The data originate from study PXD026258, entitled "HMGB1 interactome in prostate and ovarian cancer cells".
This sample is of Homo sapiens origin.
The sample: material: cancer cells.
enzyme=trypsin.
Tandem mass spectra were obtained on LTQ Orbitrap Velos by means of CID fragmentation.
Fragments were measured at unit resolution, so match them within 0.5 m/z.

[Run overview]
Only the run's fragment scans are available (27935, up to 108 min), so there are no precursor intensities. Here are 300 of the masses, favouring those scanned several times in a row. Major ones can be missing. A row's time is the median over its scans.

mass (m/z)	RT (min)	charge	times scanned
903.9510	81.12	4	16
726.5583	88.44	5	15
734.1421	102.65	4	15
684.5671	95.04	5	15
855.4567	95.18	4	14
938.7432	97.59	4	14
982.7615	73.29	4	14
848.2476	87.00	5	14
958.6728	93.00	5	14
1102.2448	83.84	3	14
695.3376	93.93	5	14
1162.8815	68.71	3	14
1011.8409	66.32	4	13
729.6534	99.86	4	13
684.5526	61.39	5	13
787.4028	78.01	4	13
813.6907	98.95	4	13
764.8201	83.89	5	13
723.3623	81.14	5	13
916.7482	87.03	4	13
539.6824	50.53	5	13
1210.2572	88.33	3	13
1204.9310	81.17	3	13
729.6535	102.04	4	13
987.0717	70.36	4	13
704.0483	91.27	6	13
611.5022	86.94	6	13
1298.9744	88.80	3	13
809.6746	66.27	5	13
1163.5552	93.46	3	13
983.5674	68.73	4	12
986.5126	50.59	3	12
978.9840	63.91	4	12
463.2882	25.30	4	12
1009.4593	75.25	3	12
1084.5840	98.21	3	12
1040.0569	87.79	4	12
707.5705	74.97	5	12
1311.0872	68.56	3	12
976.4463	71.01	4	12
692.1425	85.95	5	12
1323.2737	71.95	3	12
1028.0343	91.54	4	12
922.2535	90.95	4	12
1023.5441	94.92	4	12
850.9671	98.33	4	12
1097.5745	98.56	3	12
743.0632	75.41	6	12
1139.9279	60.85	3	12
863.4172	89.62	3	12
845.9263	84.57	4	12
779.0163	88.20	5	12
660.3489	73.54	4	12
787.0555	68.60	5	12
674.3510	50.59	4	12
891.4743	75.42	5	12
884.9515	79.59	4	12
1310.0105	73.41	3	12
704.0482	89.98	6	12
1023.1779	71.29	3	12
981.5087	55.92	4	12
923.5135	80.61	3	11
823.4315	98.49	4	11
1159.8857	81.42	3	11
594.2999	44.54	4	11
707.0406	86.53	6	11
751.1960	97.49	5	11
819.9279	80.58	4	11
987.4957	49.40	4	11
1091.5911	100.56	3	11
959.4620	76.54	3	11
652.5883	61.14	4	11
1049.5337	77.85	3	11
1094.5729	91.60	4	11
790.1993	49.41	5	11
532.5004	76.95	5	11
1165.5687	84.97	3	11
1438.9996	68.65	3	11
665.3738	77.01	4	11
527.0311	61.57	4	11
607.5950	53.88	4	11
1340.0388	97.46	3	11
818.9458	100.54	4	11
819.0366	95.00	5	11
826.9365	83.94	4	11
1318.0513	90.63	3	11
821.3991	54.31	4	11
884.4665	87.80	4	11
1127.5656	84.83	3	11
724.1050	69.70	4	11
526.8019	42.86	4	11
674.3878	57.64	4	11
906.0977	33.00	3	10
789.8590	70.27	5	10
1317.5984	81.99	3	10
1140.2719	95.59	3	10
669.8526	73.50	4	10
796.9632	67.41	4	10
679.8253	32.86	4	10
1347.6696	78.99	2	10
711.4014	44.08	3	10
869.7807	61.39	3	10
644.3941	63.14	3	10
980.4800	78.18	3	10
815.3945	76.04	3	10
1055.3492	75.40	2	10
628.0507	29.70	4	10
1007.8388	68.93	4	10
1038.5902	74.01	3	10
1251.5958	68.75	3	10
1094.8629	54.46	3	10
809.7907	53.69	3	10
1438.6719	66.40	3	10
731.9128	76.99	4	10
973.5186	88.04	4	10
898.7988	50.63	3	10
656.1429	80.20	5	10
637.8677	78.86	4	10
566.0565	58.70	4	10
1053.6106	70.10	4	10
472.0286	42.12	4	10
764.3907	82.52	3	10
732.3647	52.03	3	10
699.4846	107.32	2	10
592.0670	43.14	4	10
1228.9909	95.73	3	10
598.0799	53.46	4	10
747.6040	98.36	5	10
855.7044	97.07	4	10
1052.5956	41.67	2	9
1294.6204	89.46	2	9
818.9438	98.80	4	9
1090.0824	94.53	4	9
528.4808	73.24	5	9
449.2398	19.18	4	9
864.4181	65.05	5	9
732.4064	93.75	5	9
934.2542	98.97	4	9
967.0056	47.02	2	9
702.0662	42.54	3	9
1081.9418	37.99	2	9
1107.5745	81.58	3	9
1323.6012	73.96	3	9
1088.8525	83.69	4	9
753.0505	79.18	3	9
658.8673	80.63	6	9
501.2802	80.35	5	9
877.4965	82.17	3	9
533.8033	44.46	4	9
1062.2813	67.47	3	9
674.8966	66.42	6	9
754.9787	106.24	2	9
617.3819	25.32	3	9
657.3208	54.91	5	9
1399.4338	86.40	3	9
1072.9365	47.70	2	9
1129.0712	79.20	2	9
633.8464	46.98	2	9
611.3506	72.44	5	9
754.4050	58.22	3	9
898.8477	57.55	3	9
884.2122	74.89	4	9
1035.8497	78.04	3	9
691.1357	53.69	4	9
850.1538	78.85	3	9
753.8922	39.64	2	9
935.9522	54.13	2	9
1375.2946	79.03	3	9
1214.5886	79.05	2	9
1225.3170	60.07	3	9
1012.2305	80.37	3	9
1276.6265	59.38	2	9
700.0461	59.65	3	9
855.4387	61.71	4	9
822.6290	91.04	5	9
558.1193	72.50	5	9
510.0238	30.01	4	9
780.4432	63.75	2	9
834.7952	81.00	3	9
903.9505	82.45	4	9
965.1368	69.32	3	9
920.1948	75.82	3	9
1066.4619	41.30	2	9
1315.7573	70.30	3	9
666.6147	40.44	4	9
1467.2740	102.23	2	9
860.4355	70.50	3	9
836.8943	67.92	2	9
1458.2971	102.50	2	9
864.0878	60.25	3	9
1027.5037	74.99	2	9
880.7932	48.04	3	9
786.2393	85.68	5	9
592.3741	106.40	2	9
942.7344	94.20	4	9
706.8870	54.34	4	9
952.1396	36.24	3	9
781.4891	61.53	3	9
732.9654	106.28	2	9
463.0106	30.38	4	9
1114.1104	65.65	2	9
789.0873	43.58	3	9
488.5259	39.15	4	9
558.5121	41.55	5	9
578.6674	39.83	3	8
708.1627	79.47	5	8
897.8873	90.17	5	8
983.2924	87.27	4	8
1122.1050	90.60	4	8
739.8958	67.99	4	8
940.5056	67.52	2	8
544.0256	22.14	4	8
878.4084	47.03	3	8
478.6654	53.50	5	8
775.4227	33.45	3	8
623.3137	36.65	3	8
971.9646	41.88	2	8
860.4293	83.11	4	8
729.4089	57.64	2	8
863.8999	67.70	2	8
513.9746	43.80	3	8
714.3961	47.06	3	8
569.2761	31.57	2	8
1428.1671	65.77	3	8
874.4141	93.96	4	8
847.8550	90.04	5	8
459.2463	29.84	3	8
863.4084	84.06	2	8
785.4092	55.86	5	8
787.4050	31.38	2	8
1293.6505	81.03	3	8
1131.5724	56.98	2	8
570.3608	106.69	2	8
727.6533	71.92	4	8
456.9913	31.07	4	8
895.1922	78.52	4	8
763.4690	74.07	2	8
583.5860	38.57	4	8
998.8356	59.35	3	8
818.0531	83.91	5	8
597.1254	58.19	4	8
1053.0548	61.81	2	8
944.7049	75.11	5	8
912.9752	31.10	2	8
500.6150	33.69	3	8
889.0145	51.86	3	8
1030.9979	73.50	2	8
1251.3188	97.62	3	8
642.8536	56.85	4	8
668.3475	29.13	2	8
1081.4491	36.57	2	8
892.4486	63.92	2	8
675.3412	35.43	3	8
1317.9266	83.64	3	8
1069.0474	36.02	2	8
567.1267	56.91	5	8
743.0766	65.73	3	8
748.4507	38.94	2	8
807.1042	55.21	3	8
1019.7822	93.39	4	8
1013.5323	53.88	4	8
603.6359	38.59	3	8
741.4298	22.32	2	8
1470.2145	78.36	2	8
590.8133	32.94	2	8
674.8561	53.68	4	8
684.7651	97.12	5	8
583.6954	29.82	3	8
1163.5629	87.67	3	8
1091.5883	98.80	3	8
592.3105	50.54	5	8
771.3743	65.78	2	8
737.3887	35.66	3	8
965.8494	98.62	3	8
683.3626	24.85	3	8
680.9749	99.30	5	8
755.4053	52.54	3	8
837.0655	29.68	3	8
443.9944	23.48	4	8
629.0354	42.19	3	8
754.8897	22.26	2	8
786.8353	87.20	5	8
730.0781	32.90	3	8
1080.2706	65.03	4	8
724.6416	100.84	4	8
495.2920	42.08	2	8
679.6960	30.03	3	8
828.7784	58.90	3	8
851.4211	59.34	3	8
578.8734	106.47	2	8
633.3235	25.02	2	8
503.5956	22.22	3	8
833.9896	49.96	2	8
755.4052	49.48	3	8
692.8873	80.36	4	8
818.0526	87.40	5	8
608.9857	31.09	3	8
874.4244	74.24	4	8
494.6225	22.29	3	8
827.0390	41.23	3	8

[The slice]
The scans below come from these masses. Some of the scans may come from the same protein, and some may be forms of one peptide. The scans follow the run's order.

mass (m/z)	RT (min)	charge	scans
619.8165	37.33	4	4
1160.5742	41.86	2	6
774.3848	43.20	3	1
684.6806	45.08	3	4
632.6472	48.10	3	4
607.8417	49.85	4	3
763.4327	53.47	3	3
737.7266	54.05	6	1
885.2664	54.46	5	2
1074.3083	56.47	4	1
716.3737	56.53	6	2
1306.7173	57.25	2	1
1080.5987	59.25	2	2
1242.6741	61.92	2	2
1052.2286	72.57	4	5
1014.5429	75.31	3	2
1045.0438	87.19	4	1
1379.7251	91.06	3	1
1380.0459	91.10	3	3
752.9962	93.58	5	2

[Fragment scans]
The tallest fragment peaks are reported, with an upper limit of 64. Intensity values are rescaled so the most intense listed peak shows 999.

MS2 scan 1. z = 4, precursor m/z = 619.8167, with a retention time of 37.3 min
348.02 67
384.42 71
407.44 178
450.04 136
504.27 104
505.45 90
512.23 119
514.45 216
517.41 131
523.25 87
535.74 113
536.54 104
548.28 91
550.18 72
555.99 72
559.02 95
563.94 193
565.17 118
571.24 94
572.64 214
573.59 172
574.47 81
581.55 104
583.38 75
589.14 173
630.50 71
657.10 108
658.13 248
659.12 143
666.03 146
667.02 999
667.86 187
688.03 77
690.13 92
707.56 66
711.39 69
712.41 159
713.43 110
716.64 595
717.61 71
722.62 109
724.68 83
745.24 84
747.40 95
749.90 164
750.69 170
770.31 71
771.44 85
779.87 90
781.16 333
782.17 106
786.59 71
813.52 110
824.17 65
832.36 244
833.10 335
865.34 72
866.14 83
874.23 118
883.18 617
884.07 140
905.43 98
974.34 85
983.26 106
Suggested sequence: RQVQSLTCEVDALKGTNESLER
How sure: fairly high
Peak assignments:
| m/z | ion |
|---|---|
| 384.42 | b3 |
| 407.44 | b7++ |
| 504.27 | y4 |
| 512.23 | b4 |
| 523.25 | b9++ |
| 630.50 | b11++ |
| 666.03 | b12++ |
| 667.02 | y12++ |
| 707.56 | y13-H2O++ |
| 712.41 | b6 |
| 716.64 | y13++ |
| 722.62 | b13++ |
| 747.40 | y6 |
| 781.16 | y14++ |
| 786.59 | b14++ |
| 813.52 | b7 |
| 832.36 | y15++ |
| 865.34 | b16++ |
| 883.18 | y16++ |
| 905.43 | y8 |
| 983.26 | y18++ |

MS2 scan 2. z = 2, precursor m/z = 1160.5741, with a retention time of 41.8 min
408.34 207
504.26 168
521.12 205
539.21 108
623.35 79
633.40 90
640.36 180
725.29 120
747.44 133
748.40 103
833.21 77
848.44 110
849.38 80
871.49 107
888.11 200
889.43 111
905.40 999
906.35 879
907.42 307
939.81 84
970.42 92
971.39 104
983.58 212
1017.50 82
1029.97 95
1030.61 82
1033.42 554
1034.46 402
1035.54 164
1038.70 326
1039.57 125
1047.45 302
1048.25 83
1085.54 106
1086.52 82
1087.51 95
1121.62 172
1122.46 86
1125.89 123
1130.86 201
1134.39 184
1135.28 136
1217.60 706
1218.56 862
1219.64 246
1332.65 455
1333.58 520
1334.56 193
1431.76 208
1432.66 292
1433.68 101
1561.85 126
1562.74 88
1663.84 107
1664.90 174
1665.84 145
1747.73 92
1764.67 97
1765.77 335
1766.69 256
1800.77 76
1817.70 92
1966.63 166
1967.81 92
Relative to scan 1, this peptide measures about 156.10 Da lighter. The peaks in common include scan 1's y4, y6 and y8.
Suggested sequence: QVQSLTCEVDALKGTNESLER
How sure: fairly high
Peak assignments:
| m/z | ion |
|---|---|
| 504.26 | y4 |
| 539.21 | b5-NH3 |
| 633.40 | y5 |
| 640.36 | b6-NH3 |
| 747.44 | y6 |
| 848.44 | y7 |
| 871.49 | b8-H2O |
| 889.43 | b8 |
| 905.40 | y8 |
| 970.42 | b9-H2O |
| 971.39 | b9-NH3 |
| 1033.42 | y9 |
| 1034.46 | y9 isotope |
| 1047.45 | y19++ |
| 1085.54 | b10-H2O |
| 1086.52 | b10-H2O isotope |
| 1087.51 | y20-H2O++ |
| 1217.60 | y11 |
| 1332.65 | y12 |
| 1431.76 | y13 |
| 1663.84 | y15 |
| 1747.73 | y16-NH3 |
| 1764.67 | y16 |

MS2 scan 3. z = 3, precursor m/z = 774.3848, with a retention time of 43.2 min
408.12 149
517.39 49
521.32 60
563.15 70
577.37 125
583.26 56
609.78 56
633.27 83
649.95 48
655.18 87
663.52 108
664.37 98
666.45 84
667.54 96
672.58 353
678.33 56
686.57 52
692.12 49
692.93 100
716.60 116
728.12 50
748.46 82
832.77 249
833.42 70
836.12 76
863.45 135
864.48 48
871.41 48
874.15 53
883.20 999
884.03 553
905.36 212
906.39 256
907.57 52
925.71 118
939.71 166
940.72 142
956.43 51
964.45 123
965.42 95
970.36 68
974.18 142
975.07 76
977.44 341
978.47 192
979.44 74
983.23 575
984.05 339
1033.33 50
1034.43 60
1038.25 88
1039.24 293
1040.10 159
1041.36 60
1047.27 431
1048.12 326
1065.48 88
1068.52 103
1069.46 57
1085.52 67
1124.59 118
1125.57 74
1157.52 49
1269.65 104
Against scan 1, the neutral mass is about 155.11 Da lighter. The peaks in common include that scan's y15++, y16++ and y18++.
Suggested sequence: QVQSLTCEVDALKGTN[+0.9840]ESLER
How sure: medium
Close rivals: QVQSLTCEVDALKGTNESLER at M+1 [very low]
Peak assignments for the leading candidate:
| m/z | ion |
|---|---|
| 609.78 | y11++ |
| 633.27 | y5 |
| 667.54 | y12++ |
| 748.46 | y6 |
| 832.77 | y15++ |
| 871.41 | b8-H2O |
| 883.20 | y16++ |
| 906.39 | y8 |
| 907.57 | y8 isotope |
| 983.23 | y18++ |
| 1034.43 | y9 |
| 1047.27 | y19++ |
| 1085.52 | b10-H2O |
| 1157.52 | b11-NH3 |
| 1269.65 | b12-H2O |

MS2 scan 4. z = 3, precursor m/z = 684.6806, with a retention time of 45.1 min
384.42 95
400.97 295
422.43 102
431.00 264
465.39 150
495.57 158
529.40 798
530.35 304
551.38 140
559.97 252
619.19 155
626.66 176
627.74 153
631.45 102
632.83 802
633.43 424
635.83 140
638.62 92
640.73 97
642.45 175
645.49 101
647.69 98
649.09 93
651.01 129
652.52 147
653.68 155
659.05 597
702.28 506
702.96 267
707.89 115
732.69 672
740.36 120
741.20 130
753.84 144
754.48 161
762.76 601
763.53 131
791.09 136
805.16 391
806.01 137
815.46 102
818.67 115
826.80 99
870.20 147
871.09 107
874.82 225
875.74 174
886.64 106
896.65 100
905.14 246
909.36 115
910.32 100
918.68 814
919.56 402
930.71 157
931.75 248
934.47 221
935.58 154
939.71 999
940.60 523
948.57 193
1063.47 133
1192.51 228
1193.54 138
Suggested sequence: SRLGDLYEEEMRELRR
How sure: high
Peak assignments:
| m/z | ion |
|---|---|
| 529.40 | b5 |
| 530.35 | b5 isotope |
| 559.97 | y8++ |
| 642.45 | b6 |
| 740.36 | b12++ |
| 762.76 | y11++ |
| 805.16 | b13++ |
| 905.14 | y14++ |
| 934.47 | b8 |
| 935.58 | b8 isotope |
| 939.71 | b15++ |
| 1063.47 | b9 |
| 1192.51 | b10 |
| 1193.54 | b10 isotope |

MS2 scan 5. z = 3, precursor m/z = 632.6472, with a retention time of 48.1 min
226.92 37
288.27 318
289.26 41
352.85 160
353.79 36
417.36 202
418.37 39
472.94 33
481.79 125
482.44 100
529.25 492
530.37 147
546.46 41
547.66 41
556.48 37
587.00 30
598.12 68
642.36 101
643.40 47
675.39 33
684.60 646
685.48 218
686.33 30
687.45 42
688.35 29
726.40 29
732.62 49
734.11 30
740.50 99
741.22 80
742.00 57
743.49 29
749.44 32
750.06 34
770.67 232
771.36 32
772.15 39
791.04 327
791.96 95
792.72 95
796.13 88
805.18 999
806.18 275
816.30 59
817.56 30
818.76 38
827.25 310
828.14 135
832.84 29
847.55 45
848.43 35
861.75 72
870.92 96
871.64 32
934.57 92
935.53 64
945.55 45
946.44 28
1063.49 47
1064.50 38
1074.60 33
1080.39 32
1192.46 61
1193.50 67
Compared with scan 4, this peptide measures about 156.10 Da lighter. Shared peaks include that scan's b5, b6, b8, b9, b10, b12++ and b13++. Shifted by that mass, divided by the ion's charge: scan 4's y8++ to 481.79 (y7++ here), y11++ to 684.60 (y10++ here), y14++ to 827.25 (y13++ here).
Suggested sequence: SRLGDLYEEEMRELR
How sure: high
Peak assignments:
| m/z | ion |
|---|---|
| 288.27 | y2 |
| 352.85 | y5++ |
| 417.36 | y3 |
| 418.37 | y3 isotope |
| 481.79 | y7++ |
| 529.25 | b5 |
| 530.37 | b5 isotope |
| 546.46 | y8++ |
| 642.36 | b6 |
| 643.40 | b6 isotope |
| 684.60 | y10++ |
| 687.45 | y5-NH3 |
| 740.50 | b12++ |
| 770.67 | y12++ |
| 796.13 | b13-H2O++ |
| 805.18 | b13++ |
| 827.25 | y13++ |
| 934.57 | b8 |
| 935.53 | b8 isotope |
| 1063.49 | b9 |
| 1064.50 | b9 isotope |
| 1192.46 | b10 |

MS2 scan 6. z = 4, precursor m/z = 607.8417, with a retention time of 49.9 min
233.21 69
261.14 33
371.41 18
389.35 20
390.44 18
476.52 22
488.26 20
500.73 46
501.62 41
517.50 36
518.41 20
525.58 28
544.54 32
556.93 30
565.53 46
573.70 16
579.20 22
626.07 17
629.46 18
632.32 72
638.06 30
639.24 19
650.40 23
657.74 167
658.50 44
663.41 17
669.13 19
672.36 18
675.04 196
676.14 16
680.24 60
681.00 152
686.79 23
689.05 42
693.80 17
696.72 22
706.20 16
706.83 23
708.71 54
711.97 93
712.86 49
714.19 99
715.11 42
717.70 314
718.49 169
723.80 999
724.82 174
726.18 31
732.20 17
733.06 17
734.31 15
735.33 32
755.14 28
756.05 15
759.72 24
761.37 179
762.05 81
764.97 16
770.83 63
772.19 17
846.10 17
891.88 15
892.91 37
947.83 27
Suggested sequence: FLEQQN[+0.9840]KILLAELEQLKGQGK
How sure: medium
Close rivals: FLEQQ[+0.9840]NKILLAELEQLKGQGK [very low]
Peak assignments for the leading candidate:
| m/z | ion |
|---|---|
| 233.21 | a2 |
| 261.14 | b2 |
| 389.35 | y4 |
| 517.50 | y5 |
| 565.53 | y10++ |
| 650.40 | b11++ |
| 657.74 | y12++ |
| 681.00 | b17+++ |
| 714.19 | y13++ |
| 717.70 | y19-H2O+++ |
| 723.80 | y19+++ |

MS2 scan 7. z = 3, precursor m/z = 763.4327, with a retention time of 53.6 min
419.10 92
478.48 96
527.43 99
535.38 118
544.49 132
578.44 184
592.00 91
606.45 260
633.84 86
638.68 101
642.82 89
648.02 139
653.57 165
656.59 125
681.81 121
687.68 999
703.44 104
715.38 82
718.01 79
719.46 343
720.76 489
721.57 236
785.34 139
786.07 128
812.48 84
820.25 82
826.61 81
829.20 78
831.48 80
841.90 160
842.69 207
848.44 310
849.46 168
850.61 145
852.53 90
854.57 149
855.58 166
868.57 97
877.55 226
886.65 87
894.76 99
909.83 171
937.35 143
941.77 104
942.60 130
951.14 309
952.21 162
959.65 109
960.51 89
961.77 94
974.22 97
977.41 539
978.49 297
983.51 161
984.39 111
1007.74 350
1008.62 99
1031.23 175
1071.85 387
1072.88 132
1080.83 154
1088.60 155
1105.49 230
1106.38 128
Suggested sequence: LDLERKVESLQEEIAFLKK
How sure: high
Peak assignments:
| m/z | ion |
|---|---|
| 535.38 | y4 |
| 606.45 | y5 |
| 653.57 | y11++ |
| 656.59 | b11++ |
| 687.68 | y17+++ |
| 718.01 | y12++ |
| 719.46 | y6 |
| 720.76 | b12++ |
| 785.34 | b13++ |
| 841.90 | b14++ |
| 848.44 | y7 |
| 849.46 | y7 isotope |
| 854.57 | b7 |
| 877.55 | b15++ |
| 951.14 | b16++ |
| 974.22 | y16++ |
| 977.41 | y8 |
| 978.49 | y8 isotope |
| 983.51 | b8 |
| 984.39 | b8 isotope |
| 1007.74 | b17++ |
| 1071.85 | b18++ |
| 1105.49 | y9 |
| 1106.38 | y9 isotope |

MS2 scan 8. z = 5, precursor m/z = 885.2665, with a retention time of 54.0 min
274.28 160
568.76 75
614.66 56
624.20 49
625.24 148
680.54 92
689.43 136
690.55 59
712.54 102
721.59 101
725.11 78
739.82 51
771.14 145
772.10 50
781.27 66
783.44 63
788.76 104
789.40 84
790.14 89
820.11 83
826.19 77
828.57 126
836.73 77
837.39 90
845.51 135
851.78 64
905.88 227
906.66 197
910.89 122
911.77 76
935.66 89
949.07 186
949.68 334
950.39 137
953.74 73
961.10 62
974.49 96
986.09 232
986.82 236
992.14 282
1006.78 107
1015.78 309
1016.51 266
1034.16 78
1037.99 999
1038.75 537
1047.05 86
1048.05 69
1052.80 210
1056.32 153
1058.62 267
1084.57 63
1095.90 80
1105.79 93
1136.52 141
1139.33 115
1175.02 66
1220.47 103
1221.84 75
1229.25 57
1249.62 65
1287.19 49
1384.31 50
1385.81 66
Suggested sequence: KLHEEEIQELQAQIQEQHVQIDVDVSKPDLTAALRDVR at M+1
How sure: medium
Peak assignments:
| m/z | ion |
|---|---|
| 274.28 | y2 |
| 568.76 | b9++ |
| 625.24 | b10++ |
| 689.43 | b11++ |
| 721.59 | y13++ |
| 725.11 | b12++ |
| 771.14 | y14++ or b19+++ |
| 788.76 | b13++ |
| 828.57 | y15++ |
| 845.51 | b14++ |
| 935.66 | y17++ |
| 949.68 | y25+++ |
| 974.49 | b16++ |
| 992.14 | y26+++ or y18++ |
| 1015.78 | y27+++ |
| 1037.99 | b17++ |
| 1047.05 | y19-H2O++ |
| 1056.32 | y19++ |
| 1058.62 | y28+++ |
| 1105.79 | y20++ |
| 1136.52 | b9 |
| 1139.33 | y30+++ |
| 1220.47 | b20++ |
| 1229.25 | y22-H2O++ |
| 1249.62 | b10 |

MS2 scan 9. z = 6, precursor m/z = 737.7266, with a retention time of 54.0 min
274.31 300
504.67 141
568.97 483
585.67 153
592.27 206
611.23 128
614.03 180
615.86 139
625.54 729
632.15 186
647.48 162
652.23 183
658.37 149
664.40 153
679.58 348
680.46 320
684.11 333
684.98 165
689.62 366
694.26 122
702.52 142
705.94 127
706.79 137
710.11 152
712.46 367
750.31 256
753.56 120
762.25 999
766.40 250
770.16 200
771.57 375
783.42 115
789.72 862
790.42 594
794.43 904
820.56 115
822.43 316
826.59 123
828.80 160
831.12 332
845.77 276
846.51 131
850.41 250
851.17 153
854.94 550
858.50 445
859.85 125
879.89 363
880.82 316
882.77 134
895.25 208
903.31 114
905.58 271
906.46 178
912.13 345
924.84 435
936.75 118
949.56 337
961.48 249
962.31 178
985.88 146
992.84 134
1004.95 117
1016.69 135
Suggested sequence: KLHEEEIQELQAQIQEQHVQIDVDVSKPDLTAALRDVR
How sure: fairly high
Peak assignments:
| m/z | ion |
|---|---|
| 274.31 | y2 |
| 568.97 | b9++ |
| 614.03 | y11++ |
| 625.54 | b10++ |
| 658.37 | y5 |
| 689.62 | b11++ |
| 766.40 | b6 |
| 783.42 | y7-NH3 or y21+++ |
| 949.56 | y25+++ |

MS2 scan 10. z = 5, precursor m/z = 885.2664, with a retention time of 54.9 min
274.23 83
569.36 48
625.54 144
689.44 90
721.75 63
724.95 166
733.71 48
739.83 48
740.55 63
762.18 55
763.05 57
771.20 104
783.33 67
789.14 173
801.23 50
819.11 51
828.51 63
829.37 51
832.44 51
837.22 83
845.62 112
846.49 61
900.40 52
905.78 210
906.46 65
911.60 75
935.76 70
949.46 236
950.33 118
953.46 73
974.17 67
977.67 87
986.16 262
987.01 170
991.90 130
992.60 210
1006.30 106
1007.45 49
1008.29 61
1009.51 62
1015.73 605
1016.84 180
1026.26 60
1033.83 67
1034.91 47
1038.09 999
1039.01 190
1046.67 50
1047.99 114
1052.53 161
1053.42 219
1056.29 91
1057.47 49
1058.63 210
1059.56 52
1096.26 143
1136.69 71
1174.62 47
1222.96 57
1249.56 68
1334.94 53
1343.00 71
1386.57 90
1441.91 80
Suggested sequence: KLHEEEIQELQAQIQEQHVQIDVDVSKPDLTAALRDVR at M+1
How sure: fairly high
Peak assignments:
| m/z | ion |
|---|---|
| 274.23 | y2 |
| 625.54 | b10++ |
| 689.44 | b11++ |
| 724.95 | b12++ |
| 771.20 | y14++ or b19+++ |
| 789.14 | b13++ |
| 828.51 | y15++ |
| 845.62 | b14++ |
| 911.60 | y24+++ |
| 949.46 | y25+++ |
| 974.17 | b16++ |
| 991.90 | y26+++ or y18++ |
| 1015.73 | y27+++ |
| 1038.09 | b17++ |
| 1056.29 | y19++ |
| 1058.63 | y28+++ |
| 1096.26 | y29+++ |
| 1249.56 | b10 |
| 1441.91 | y13 |

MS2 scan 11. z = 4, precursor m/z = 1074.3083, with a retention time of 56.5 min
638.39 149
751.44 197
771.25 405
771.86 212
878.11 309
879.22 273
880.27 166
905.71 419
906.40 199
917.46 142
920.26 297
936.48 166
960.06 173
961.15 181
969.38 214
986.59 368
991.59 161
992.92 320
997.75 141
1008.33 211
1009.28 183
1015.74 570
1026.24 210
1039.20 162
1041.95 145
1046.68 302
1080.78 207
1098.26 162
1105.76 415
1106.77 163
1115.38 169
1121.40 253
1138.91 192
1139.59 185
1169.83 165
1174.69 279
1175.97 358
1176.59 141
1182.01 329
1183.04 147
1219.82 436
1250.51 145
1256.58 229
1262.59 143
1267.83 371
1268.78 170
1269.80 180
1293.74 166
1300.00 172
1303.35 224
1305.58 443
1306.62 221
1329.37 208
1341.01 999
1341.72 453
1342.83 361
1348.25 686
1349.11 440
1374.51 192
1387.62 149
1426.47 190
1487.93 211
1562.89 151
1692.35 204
Suggested sequence: LHEEEIQELQAQIQEQHVQIDVDVSKPDLTAALRDVR at M+1
How sure: medium
Peak assignments:
| m/z | ion |
|---|---|
| 638.39 | b5 |
| 751.44 | b6 |
| 771.25 | b19+++ or y14++ |
| 878.11 | y16++ |
| 1008.33 | b8 |
| 1015.74 | y27+++ |
| 1105.76 | y20++ |
| 1121.40 | b9 |
| 1182.01 | y31+++ |
| 1250.51 | b33+++ |
| 1262.59 | y33+++ |
| 1305.58 | y34+++ |
| 1341.01 | b35+++ |

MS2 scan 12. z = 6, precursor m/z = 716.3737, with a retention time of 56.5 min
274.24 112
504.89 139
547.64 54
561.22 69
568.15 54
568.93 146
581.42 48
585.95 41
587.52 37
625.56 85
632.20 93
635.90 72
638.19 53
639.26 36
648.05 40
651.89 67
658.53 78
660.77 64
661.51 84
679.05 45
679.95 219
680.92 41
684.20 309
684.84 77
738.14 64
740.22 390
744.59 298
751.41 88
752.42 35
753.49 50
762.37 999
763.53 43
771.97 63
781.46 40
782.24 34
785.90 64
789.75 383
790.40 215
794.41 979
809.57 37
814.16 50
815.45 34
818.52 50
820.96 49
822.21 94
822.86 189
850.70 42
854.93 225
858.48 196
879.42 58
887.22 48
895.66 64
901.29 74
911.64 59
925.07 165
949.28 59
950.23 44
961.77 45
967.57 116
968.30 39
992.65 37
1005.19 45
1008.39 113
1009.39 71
Relative to scan 9, this peptide measures about 128.12 Da lighter. Shared peaks include that scan's y2 and y5. Moved by the same mass, divided by the ion's charge: scan 9's b6 to 638.19 (b5 here), b9++ to 504.89 (b8++ here), b11++ to 625.56 (b10++ here).
Suggested sequence: LHEEEIQELQAQIQEQHVQIDVDVSKPDLTAALRDVR
How sure: fairly high
Peak assignments:
| m/z | ion |
|---|---|
| 274.24 | y2 |
| 504.89 | b8++ |
| 625.56 | b10++ |
| 638.19 | b5 |
| 658.53 | y5 |
| 751.41 | b6 |
| 752.42 | b6 isotope |
| 879.42 | b7 |
| 1008.39 | b8 |
| 1009.39 | b8 isotope |

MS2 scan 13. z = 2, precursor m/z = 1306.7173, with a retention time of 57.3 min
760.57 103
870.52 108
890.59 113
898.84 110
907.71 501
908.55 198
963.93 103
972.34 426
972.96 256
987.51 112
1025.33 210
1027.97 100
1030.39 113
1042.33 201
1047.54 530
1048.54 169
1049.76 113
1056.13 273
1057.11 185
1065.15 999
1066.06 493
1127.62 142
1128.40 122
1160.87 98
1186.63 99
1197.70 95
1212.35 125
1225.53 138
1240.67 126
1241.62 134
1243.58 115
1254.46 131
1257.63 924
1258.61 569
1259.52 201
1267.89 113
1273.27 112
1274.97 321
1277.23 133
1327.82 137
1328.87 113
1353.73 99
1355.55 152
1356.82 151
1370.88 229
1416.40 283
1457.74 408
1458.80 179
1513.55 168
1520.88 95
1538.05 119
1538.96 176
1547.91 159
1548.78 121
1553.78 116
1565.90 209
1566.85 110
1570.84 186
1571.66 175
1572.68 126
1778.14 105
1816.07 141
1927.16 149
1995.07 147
Suggested sequence: KLLEGEESRISLPLPNFSSLNLR
How sure: high
Peak assignments:
| m/z | ion |
|---|---|
| 907.71 | y16++ |
| 972.34 | y17++ |
| 1047.54 | y9 |
| 1048.54 | y9 isotope |
| 1065.15 | y19++ |
| 1127.62 | a10 |
| 1225.53 | b11-NH3 |
| 1240.67 | y11-NH3 |
| 1257.63 | y11 |
| 1258.61 | y11 isotope |
| 1353.73 | y12-NH3 |
| 1370.88 | y12 |
| 1457.74 | y13 |
| 1458.80 | y13 isotope |
| 1547.91 | b14-H2O |
| 1553.78 | y14-NH3 |
| 1565.90 | b14 |
| 1566.85 | b14 isotope |
| 1570.84 | y14 |
| 1571.66 | y14 isotope |

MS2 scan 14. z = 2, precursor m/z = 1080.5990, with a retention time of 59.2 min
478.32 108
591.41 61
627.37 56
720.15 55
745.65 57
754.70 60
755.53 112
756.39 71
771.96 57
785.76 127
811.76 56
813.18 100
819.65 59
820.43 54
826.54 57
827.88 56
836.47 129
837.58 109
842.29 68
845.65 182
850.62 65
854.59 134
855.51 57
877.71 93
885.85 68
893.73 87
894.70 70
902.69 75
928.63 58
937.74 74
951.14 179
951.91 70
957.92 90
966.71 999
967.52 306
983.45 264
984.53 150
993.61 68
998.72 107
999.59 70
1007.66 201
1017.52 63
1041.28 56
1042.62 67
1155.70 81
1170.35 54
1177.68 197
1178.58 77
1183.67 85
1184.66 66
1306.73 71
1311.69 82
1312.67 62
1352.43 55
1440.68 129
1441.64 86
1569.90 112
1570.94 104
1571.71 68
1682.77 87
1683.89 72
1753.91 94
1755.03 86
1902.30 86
Compared with scan 7, the neutral mass is about 128.09 Da lighter. Shared peaks include scan 7's b7, b8, b13++, b15++, b16++ and b17++. Shifted by that mass: scan 7's y5 to 478.32 (y4 here), y6 to 591.41 (y5 here).
Suggested sequence: LDLERKVESLQEEIAFLK
How sure: high
Peak assignments:
| m/z | ion |
|---|---|
| 478.32 | y4 |
| 591.41 | y5 |
| 627.37 | b5 |
| 755.53 | b6 |
| 756.39 | b6 isotope |
| 785.76 | b13++ |
| 826.54 | a7 |
| 836.47 | b7-H2O |
| 845.65 | y14++ |
| 854.59 | b7 |
| 855.51 | b7 isotope |
| 877.71 | b15++ |
| 951.14 | b16++ |
| 966.71 | y16++ |
| 983.45 | b8 |
| 984.53 | b8 isotope |
| 1007.66 | b17++ |
| 1042.62 | a9 |
| 1155.70 | a10 |
| 1177.68 | y10 |
| 1178.58 | y10 isotope |
| 1183.67 | b10 |
| 1184.66 | b10 isotope |
| 1306.73 | y11 |
| 1311.69 | b11 |
| 1312.67 | b11 isotope |
| 1440.68 | b12 |
| 1441.64 | b12 isotope |
| 1569.90 | b13 |
| 1570.94 | b13 isotope |
| 1682.77 | b14 |
| 1683.89 | b14 isotope |
| 1753.91 | b15 |
| 1755.03 | b15 isotope |

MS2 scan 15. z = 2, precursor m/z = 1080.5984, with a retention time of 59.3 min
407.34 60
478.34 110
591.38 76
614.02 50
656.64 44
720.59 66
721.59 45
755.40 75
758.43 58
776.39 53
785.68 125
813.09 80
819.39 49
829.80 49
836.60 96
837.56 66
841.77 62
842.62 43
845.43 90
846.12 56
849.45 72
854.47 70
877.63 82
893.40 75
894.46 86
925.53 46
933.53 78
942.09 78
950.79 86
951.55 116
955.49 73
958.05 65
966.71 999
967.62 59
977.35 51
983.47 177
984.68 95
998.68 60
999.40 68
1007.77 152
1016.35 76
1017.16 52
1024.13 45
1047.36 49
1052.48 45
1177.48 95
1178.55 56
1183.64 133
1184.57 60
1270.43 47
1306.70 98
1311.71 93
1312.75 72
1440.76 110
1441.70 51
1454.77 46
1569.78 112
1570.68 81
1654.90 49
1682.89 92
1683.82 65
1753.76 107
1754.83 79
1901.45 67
Same precursor as scan 14 and at about the same time. Shared peaks include scan 14's b15++, b17++, y4, y5, y10, y11, y14++ and y16++.
Suggested sequence: LDLERKVESLQEEIAFLK
How sure: high
Peak assignments:
| m/z | ion |
|---|---|
| 407.34 | y3 |
| 478.34 | y4 |
| 591.38 | y5 |
| 755.40 | b6 |
| 758.43 | y13-H2O++ |
| 785.68 | b13++ |
| 836.60 | y14-H2O++ or b7-H2O |
| 845.43 | y14++ |
| 849.45 | y7 |
| 854.47 | b7 |
| 877.63 | b15++ |
| 955.49 | a8 |
| 966.71 | y16++ |
| 983.47 | b8 |
| 1007.77 | b17++ |
| 1024.13 | y17++ |
| 1052.48 | b9-H2O |
| 1177.48 | y10 |
| 1178.55 | y10 isotope |
| 1183.64 | b10 |
| 1184.57 | b10 isotope |
| 1306.70 | y11 |
| 1311.71 | b11 |
| 1312.75 | b11 isotope |
| 1440.76 | b12 |
| 1441.70 | b12 isotope |
| 1569.78 | b13 |
| 1570.68 | b13 isotope |
| 1654.90 | a14 |
| 1682.89 | b14 |
| 1683.82 | b14 isotope |
| 1753.76 | b15 |
| 1754.83 | b15 isotope |

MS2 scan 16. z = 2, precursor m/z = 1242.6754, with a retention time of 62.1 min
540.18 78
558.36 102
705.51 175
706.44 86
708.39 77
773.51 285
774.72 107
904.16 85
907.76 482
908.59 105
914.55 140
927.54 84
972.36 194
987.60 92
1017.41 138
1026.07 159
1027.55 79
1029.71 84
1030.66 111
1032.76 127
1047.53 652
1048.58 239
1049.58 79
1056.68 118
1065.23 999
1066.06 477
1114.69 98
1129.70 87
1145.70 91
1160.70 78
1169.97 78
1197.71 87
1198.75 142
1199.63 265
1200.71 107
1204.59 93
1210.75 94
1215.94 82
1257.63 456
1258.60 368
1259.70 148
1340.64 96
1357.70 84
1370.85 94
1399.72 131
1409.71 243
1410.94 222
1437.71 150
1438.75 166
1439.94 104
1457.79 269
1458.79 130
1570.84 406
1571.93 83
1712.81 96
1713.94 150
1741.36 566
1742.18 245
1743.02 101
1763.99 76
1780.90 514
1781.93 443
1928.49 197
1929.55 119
Relative to scan 13, the neutral mass is about 128.08 Da lighter. Shared peaks include scan 13's y9, y11, y12, y13, y14, y16++ and y19++. Moved by the same mass: scan 13's b14 to 1437.71 (b13 here).
Suggested sequence: LLEGEESRISLPLPNFSSLNLR
How sure: fairly high
Peak assignments:
| m/z | ion |
|---|---|
| 907.76 | y16++ |
| 914.55 | b8 |
| 1027.55 | b9 |
| 1047.53 | y9 |
| 1048.58 | y9 isotope |
| 1065.23 | y19++ |
| 1129.70 | y20++ |
| 1160.70 | y10 |
| 1199.63 | a11 |
| 1257.63 | y11 |
| 1258.60 | y11 isotope |
| 1370.85 | y12 |
| 1409.71 | a13 |
| 1437.71 | b13 |
| 1438.75 | b13 isotope |
| 1457.79 | y13 |
| 1458.79 | y13 isotope |
| 1570.84 | y14 |
| 1571.93 | y14 isotope |

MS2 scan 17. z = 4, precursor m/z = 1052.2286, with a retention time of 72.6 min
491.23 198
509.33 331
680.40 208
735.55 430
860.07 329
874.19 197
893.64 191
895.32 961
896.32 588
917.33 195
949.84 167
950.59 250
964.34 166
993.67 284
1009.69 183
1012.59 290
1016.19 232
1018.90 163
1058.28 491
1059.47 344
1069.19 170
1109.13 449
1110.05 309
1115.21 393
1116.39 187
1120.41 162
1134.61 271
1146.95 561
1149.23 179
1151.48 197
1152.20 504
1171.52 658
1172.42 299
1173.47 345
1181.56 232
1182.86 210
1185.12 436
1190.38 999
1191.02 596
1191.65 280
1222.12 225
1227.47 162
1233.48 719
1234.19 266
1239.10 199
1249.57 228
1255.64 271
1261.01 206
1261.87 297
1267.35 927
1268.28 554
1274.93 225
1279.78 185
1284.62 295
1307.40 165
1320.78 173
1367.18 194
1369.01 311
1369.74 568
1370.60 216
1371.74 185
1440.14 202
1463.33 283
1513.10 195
Suggested sequence: [+42.0106]-CDFTEDQTAEFKEAFQLFDRTGDGKILYSQCGDVMR
How sure: medium
Close rivals: CDFTEDQTAEFK[+42.0106]EAFQLFDRTGDGKILYSQCGDVMR [very low]
Peak assignments for the leading candidate:
| m/z | ion |
|---|---|
| 491.23 | b4-H2O |
| 509.33 | b4 |
| 680.40 | y6 |
| 735.55 | y13++ |
| 895.32 | y8 |
| 896.32 | y8 isotope |
| 917.33 | y24+++ |
| 964.34 | b8-H2O |
| 1012.59 | b26+++ |
| 1058.28 | y9 |
| 1059.47 | y9 isotope |
| 1152.20 | y30+++ |
| 1171.52 | y10 |
| 1172.42 | y10 isotope |
| 1190.38 | y31+++ |
| 1233.48 | y32+++ |
| 1284.62 | y11 |
| 1369.01 | b23++ |
| 1513.10 | y26++ |

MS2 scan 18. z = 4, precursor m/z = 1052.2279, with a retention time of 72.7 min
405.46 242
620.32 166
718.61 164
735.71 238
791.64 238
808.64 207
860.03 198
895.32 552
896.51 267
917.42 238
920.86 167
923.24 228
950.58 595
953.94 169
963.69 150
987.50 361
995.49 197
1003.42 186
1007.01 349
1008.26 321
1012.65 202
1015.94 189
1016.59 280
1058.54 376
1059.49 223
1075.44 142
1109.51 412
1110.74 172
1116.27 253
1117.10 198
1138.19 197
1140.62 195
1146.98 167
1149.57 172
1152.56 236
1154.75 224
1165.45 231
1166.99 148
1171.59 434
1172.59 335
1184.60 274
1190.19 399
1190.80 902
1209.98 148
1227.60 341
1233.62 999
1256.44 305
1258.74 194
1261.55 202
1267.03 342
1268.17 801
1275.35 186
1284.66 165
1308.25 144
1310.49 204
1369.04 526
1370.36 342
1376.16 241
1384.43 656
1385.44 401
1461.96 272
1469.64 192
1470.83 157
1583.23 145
Suggested sequence: CDFTEDQTAEFK[+42.0106]EAFQLFDRTGDGKILYSQCGDVMR
How sure: low
Close rivals: [+42.0106]-CDFTEDQTAEFKEAFQLFDRTGDGKILYSQCGDVMR [very low]
Peak assignments for the leading candidate:
| m/z | ion |
|---|---|
| 405.46 | y3 |
| 735.71 | y13++ |
| 895.32 | y8 |
| 896.51 | y8 isotope |
| 917.42 | y24+++ |
| 1012.65 | b26+++ |
| 1058.54 | y9 |
| 1059.49 | y9 isotope |
| 1140.62 | b10 |
| 1154.75 | b19++ |
| 1171.59 | y10 |
| 1172.59 | y10 isotope |
| 1268.17 | b33+++ |
| 1275.35 | y22++ |
| 1284.66 | y11 |
| 1310.49 | y23++ |
| 1369.04 | b23++ |
| 1461.96 | b25++ |
| 1469.64 | y13 |
| 1470.83 | y13 isotope |

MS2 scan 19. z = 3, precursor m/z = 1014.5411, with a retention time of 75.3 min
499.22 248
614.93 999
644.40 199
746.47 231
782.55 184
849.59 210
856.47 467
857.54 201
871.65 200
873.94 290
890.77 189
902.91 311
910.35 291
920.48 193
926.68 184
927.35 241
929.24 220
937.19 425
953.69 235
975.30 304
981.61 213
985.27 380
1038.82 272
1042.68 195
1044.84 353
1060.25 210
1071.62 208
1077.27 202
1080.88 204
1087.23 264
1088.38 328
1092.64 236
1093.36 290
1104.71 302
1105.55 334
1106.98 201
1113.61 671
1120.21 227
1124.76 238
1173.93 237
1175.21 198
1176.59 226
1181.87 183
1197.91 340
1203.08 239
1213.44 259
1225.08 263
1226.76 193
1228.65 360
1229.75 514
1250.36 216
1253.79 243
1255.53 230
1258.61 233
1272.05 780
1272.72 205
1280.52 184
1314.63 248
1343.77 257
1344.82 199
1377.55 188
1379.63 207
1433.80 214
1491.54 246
Suggested sequence: GLLSQPGPSSLMPVLGYDPPQLYLTQLR at M+1
How sure: very low
Peak assignments:
| m/z | ion |
|---|---|
| 499.22 | b5 |
| 614.93 | y10++ |
| 782.55 | y13++ |
| 849.59 | b17++ |
| 937.19 | y16++ |
| 1124.76 | b22++ |
| 1228.65 | y10 |
| 1253.79 | b24-H2O++ |
| 1272.05 | y23++ |
| 1343.77 | y11 |
| 1344.82 | y11 isotope |
| 1377.55 | b26++ |
| 1379.63 | y25++ |
| 1433.80 | b27++ |

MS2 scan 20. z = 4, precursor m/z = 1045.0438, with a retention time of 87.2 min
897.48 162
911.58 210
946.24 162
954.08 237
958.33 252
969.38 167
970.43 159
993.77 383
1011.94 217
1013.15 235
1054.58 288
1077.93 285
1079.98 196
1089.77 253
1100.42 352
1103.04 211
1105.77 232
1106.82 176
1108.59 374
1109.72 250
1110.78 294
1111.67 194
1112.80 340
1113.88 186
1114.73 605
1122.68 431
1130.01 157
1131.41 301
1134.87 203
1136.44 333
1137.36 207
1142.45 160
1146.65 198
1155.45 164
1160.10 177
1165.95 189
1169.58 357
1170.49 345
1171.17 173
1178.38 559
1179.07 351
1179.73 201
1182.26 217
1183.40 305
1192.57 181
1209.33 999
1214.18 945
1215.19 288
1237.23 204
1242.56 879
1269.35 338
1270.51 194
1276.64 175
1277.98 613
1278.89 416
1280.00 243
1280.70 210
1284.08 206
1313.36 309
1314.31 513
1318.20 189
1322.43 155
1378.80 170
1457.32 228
Suggested sequence: ASEKLAPEEVPLSAEAQAQQLAQELAWCVEQ[+0.9840]LELGLKR
How sure: very low
Close rivals: ASEKLAPEEVPLSAEAQAQQLAQ[+0.9840]ELAWCVEQLELGLKR [very low]; ASEKLAPEEVPLSAEAQAQQ[+0.9840]LAQELAWCVEQLELGLKR [very low]; ASEKLAPEEVPLSAEAQAQ[+0.9840]QLAQELAWCVEQLELGLKR [very low]
Peak assignments for the leading candidate:
| m/z | ion |
|---|---|
| 911.58 | b18++ |
| 1054.58 | b10 |
| 1114.73 | y19++ |
| 1131.41 | b22++ |
| 1179.07 | y20++ |
| 1214.18 | y21++ |
| 1277.98 | y22++ |
| 1457.32 | y26++ |

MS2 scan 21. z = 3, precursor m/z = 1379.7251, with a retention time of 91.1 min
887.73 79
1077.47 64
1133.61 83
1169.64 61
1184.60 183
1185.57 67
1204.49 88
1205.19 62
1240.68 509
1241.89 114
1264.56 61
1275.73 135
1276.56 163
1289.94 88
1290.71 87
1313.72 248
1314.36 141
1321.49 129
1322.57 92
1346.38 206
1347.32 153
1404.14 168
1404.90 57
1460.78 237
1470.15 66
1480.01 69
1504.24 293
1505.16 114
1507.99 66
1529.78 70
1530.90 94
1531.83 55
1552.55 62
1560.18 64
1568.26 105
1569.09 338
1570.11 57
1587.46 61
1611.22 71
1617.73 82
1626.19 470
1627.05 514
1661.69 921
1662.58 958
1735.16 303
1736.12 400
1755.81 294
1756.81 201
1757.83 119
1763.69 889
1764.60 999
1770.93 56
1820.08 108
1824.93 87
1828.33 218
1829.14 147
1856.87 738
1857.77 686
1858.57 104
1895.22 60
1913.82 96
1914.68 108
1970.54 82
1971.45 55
Suggested sequence: AQLLGEGFADESLDLVAAALFLHPEPFTPPSSPQVGFLR
How sure: fairly high
Peak assignments:
| m/z | ion |
|---|---|
| 1077.47 | y19++ |
| 1133.61 | y20++ |
| 1184.60 | y11 |
| 1185.57 | y11 isotope |
| 1204.49 | y22++ |
| 1275.73 | y36+++ |
| 1289.94 | y24++ |
| 1313.72 | b13-H2O or y37+++ |
| 1346.38 | y25++ |
| 1404.14 | y26++ |
| 1460.78 | y27++ |
| 1504.24 | y28++ |
| 1529.78 | y14 |
| 1568.26 | y29++ |
| 1617.73 | b31++ |
| 1626.19 | y30++ |
| 1661.69 | y31++ or b32++ |
| 1735.16 | y32++ |
| 1755.81 | y16 |
| 1756.81 | y16 isotope |
| 1763.69 | y33++ |
| 1828.33 | y34++ |
| 1856.87 | y35++ |

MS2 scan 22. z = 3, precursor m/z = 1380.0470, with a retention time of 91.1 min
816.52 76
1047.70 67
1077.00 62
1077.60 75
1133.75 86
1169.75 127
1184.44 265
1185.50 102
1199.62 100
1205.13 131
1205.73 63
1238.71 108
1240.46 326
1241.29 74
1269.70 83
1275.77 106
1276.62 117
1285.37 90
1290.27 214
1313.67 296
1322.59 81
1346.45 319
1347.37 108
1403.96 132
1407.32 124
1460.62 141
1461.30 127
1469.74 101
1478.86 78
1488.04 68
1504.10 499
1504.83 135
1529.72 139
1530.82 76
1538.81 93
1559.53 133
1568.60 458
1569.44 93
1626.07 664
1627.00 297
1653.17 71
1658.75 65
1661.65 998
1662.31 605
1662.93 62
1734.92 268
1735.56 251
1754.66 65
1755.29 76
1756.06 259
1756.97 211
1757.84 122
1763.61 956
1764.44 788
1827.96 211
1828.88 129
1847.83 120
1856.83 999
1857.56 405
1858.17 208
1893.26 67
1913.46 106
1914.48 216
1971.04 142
Suggested sequence: AQLLGEGFADESLDLVAAALFLHPEPFTPPSSPQ[+0.9840]VGFLR
How sure: very low
Close rivals: AQLLGEGFADESLDLVAAALFLHPEPFTPPSSPQVGFLR at M+1 [very low]
Peak assignments for the leading candidate:
| m/z | ion |
|---|---|
| 816.52 | b8 |
| 1077.60 | y19++ |
| 1169.75 | y21++ |
| 1205.13 | y22++ |
| 1240.46 | b24++ or y23++ |
| 1269.70 | y12-NH3 |
| 1290.27 | y24++ |
| 1313.67 | b13-H2O or y37+++ |
| 1346.45 | y25++ |
| 1460.62 | y27++ |
| 1504.10 | y28++ |
| 1568.60 | y29++ |
| 1626.07 | y30++ |
| 1658.75 | b16 |
| 1662.31 | y31++ |
| 1735.56 | y32++ |
| 1763.61 | y33++ |
| 1856.83 | y35++ |
| 1913.46 | y36++ |

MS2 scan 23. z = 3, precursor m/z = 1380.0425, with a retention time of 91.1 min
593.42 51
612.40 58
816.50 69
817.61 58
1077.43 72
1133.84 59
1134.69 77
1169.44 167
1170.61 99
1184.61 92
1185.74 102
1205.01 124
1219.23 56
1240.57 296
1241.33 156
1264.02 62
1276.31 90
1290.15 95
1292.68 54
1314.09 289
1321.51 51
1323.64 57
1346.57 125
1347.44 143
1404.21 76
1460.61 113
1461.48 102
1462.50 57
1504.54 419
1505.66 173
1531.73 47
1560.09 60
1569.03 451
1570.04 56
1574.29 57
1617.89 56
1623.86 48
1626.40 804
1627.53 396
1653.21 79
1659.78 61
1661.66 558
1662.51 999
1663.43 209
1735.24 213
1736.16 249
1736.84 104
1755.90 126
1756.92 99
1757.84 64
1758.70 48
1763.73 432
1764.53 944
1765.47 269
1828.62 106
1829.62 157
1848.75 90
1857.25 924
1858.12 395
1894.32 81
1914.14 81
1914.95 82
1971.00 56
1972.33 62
Compared with scan 21, this peptide measures about 0.95 Da heavier. The peaks in common include scan 21's y26++, y27++, y28++, y30++, y32++, y33++, y34++ and y35++.
Suggested sequence: AQLLGEGFADESLDLVAAALFLHPEPFTPPSSPQ[+0.9840]VGFLR
How sure: fairly high
Peak assignments:
| m/z | ion |
|---|---|
| 593.42 | y11++ |
| 612.40 | b6 |
| 816.50 | b8 |
| 1077.43 | y19++ |
| 1169.44 | y21++ |
| 1185.74 | y11 |
| 1205.01 | y22++ |
| 1240.57 | y23++ or b24++ |
| 1276.31 | y36+++ |
| 1290.15 | y24++ |
| 1314.09 | y37+++ |
| 1346.57 | y25++ |
| 1404.21 | y26++ |
| 1460.61 | y27++ |
| 1504.54 | y28++ |
| 1531.73 | a15 |
| 1569.03 | y29++ |
| 1574.29 | b30++ |
| 1626.40 | y30++ |
| 1659.78 | y15 |
| 1661.66 | b32++ or y31++ |
| 1735.24 | y32++ |
| 1763.73 | y33++ |
| 1828.62 | y34++ |
| 1857.25 | y35++ |

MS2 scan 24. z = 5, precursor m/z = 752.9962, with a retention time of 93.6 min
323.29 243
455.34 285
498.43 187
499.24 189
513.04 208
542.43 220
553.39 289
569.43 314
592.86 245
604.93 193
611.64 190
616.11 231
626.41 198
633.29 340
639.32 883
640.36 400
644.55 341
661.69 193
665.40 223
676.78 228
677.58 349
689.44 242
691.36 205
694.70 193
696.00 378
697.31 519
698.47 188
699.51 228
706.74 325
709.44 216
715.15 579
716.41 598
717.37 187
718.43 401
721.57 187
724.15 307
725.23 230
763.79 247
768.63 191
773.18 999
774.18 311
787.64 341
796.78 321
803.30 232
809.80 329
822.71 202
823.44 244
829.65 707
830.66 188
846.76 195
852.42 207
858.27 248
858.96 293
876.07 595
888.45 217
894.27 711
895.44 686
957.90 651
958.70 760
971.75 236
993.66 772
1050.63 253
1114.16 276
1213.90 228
Suggested sequence: LAPEEVPLSAEAQAQQLAQELAWCVEQLELGLKR
How sure: fairly high
Peak assignments:
| m/z | ion |
|---|---|
| 455.34 | y4-H2O |
| 592.86 | y10++ |
| 639.32 | b6 |
| 640.36 | b6 isotope |
| 644.55 | y11++ |
| 715.15 | y6 |
| 773.18 | y13++ |
| 809.80 | y21+++ |
| 829.65 | y14++ |
| 852.42 | y22+++ |
| 876.07 | y23+++ |
| 888.45 | b17++ |
| 894.27 | y15++ |
| 971.75 | y26+++ |
| 993.66 | y17++ |
| 1114.16 | y19++ |
| 1213.90 | y21++ |

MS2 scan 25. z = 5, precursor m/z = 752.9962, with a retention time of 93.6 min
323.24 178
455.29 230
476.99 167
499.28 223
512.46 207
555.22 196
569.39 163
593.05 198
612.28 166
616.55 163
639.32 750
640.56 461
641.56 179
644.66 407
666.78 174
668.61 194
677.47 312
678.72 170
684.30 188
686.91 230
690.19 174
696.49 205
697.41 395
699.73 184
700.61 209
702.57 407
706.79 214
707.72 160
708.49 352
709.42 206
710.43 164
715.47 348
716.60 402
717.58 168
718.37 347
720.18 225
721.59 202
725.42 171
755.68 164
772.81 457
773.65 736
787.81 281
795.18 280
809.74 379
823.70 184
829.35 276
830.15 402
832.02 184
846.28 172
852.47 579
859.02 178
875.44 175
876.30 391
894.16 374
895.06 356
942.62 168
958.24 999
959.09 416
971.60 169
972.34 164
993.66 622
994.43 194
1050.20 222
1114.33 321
The same precursor as scan 24 and at about the same time. Recurring here: scan 24's b6, y6, y10++, y15++, y17++, y19++, y21+++ and y22+++.
Suggested sequence: LAPEEVPLSAEAQAQQLAQELAWCVEQLELGLKR
How sure: fairly high
Peak assignments:
| m/z | ion |
|---|---|
| 455.29 | y4-H2O |
| 593.05 | y10++ |
| 639.32 | b6 |
| 700.61 | y18+++ |
| 715.47 | y6 |
| 718.37 | b7-H2O |
| 809.74 | y21+++ |
| 852.47 | y22+++ |
| 894.16 | y15++ |
| 958.24 | y16++ |
| 993.66 | y17++ |
| 1050.20 | y18++ |
| 1114.33 | y19++ |

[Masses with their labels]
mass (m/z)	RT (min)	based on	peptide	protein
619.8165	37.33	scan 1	RQVQSLTCEVDALKGTNESLER	VIM
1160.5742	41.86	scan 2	QVQSLTCEVDALKGTNESLER	VIM
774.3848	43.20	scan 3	QVQSLTCEVDALKGTN[+0.9840]ESLER (uncertain)	VIM
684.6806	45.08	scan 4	SRLGDLYEEEMRELRR	VIM
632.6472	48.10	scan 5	SRLGDLYEEEMRELR	VIM
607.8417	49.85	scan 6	FLEQQN[+0.9840]KILLAELEQLKGQGK (site uncertain)	VIM
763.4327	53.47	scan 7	LDLERKVESLQEEIAFLKK	VIM
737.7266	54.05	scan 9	KLHEEEIQELQAQIQEQHVQIDVDVSKPDLTAALRDVR	VIM
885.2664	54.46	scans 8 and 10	KLHEEEIQELQAQIQEQHVQIDVDVSKPDLTAALRDVR at M+1	VIM
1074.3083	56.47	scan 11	LHEEEIQELQAQIQEQHVQIDVDVSKPDLTAALRDVR at M+1 (uncertain)	VIM, if the peptide is right
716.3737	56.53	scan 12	LHEEEIQELQAQIQEQHVQIDVDVSKPDLTAALRDVR	VIM
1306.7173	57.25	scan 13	KLLEGEESRISLPLPNFSSLNLR	VIM
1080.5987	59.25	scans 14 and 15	LDLERKVESLQEEIAFLK	VIM
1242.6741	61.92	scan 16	LLEGEESRISLPLPNFSSLNLR	VIM
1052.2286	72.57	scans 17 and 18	[+42.0106]-CDFTEDQTAEFKEAFQLFDRTGDGKILYSQCGDVMR (site uncertain)	MYL6
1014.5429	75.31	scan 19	GLLSQPGPSSLMPVLGYDPPQLYLTQLR at M+1 (only a guess)	NOL6, if the peptide is right
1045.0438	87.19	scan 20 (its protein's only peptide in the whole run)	ASEKLAPEEVPLSAEAQAQQLAQELAWCVEQ[+0.9840]LELGLKR (only a guess)	C8orf33, if the peptide is right (rests on one peptide)
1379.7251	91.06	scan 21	AQLLGEGFADESLDLVAAALFLHPEPFTPPSSPQVGFLR	NOL6
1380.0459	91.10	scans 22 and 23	AQLLGEGFADESLDLVAAALFLHPEPFTPPSSPQ[+0.9840]VGFLR	NOL6
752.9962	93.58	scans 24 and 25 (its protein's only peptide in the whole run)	LAPEEVPLSAEAQAQQLAQELAWCVEQLELGLKR	C8orf33 (rests on one peptide)

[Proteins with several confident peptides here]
- Scans 1, 2, 3, 4, 5, 6, 7, 9, 10, 12, 13, 14, 15 and 16: 11 peptides of Vimentin (VIM, P08670). These scans cover residues 123-159, 218-273, 321-342 and 402-424 of its 466 residues. Scans 8 and 11 may belong here too.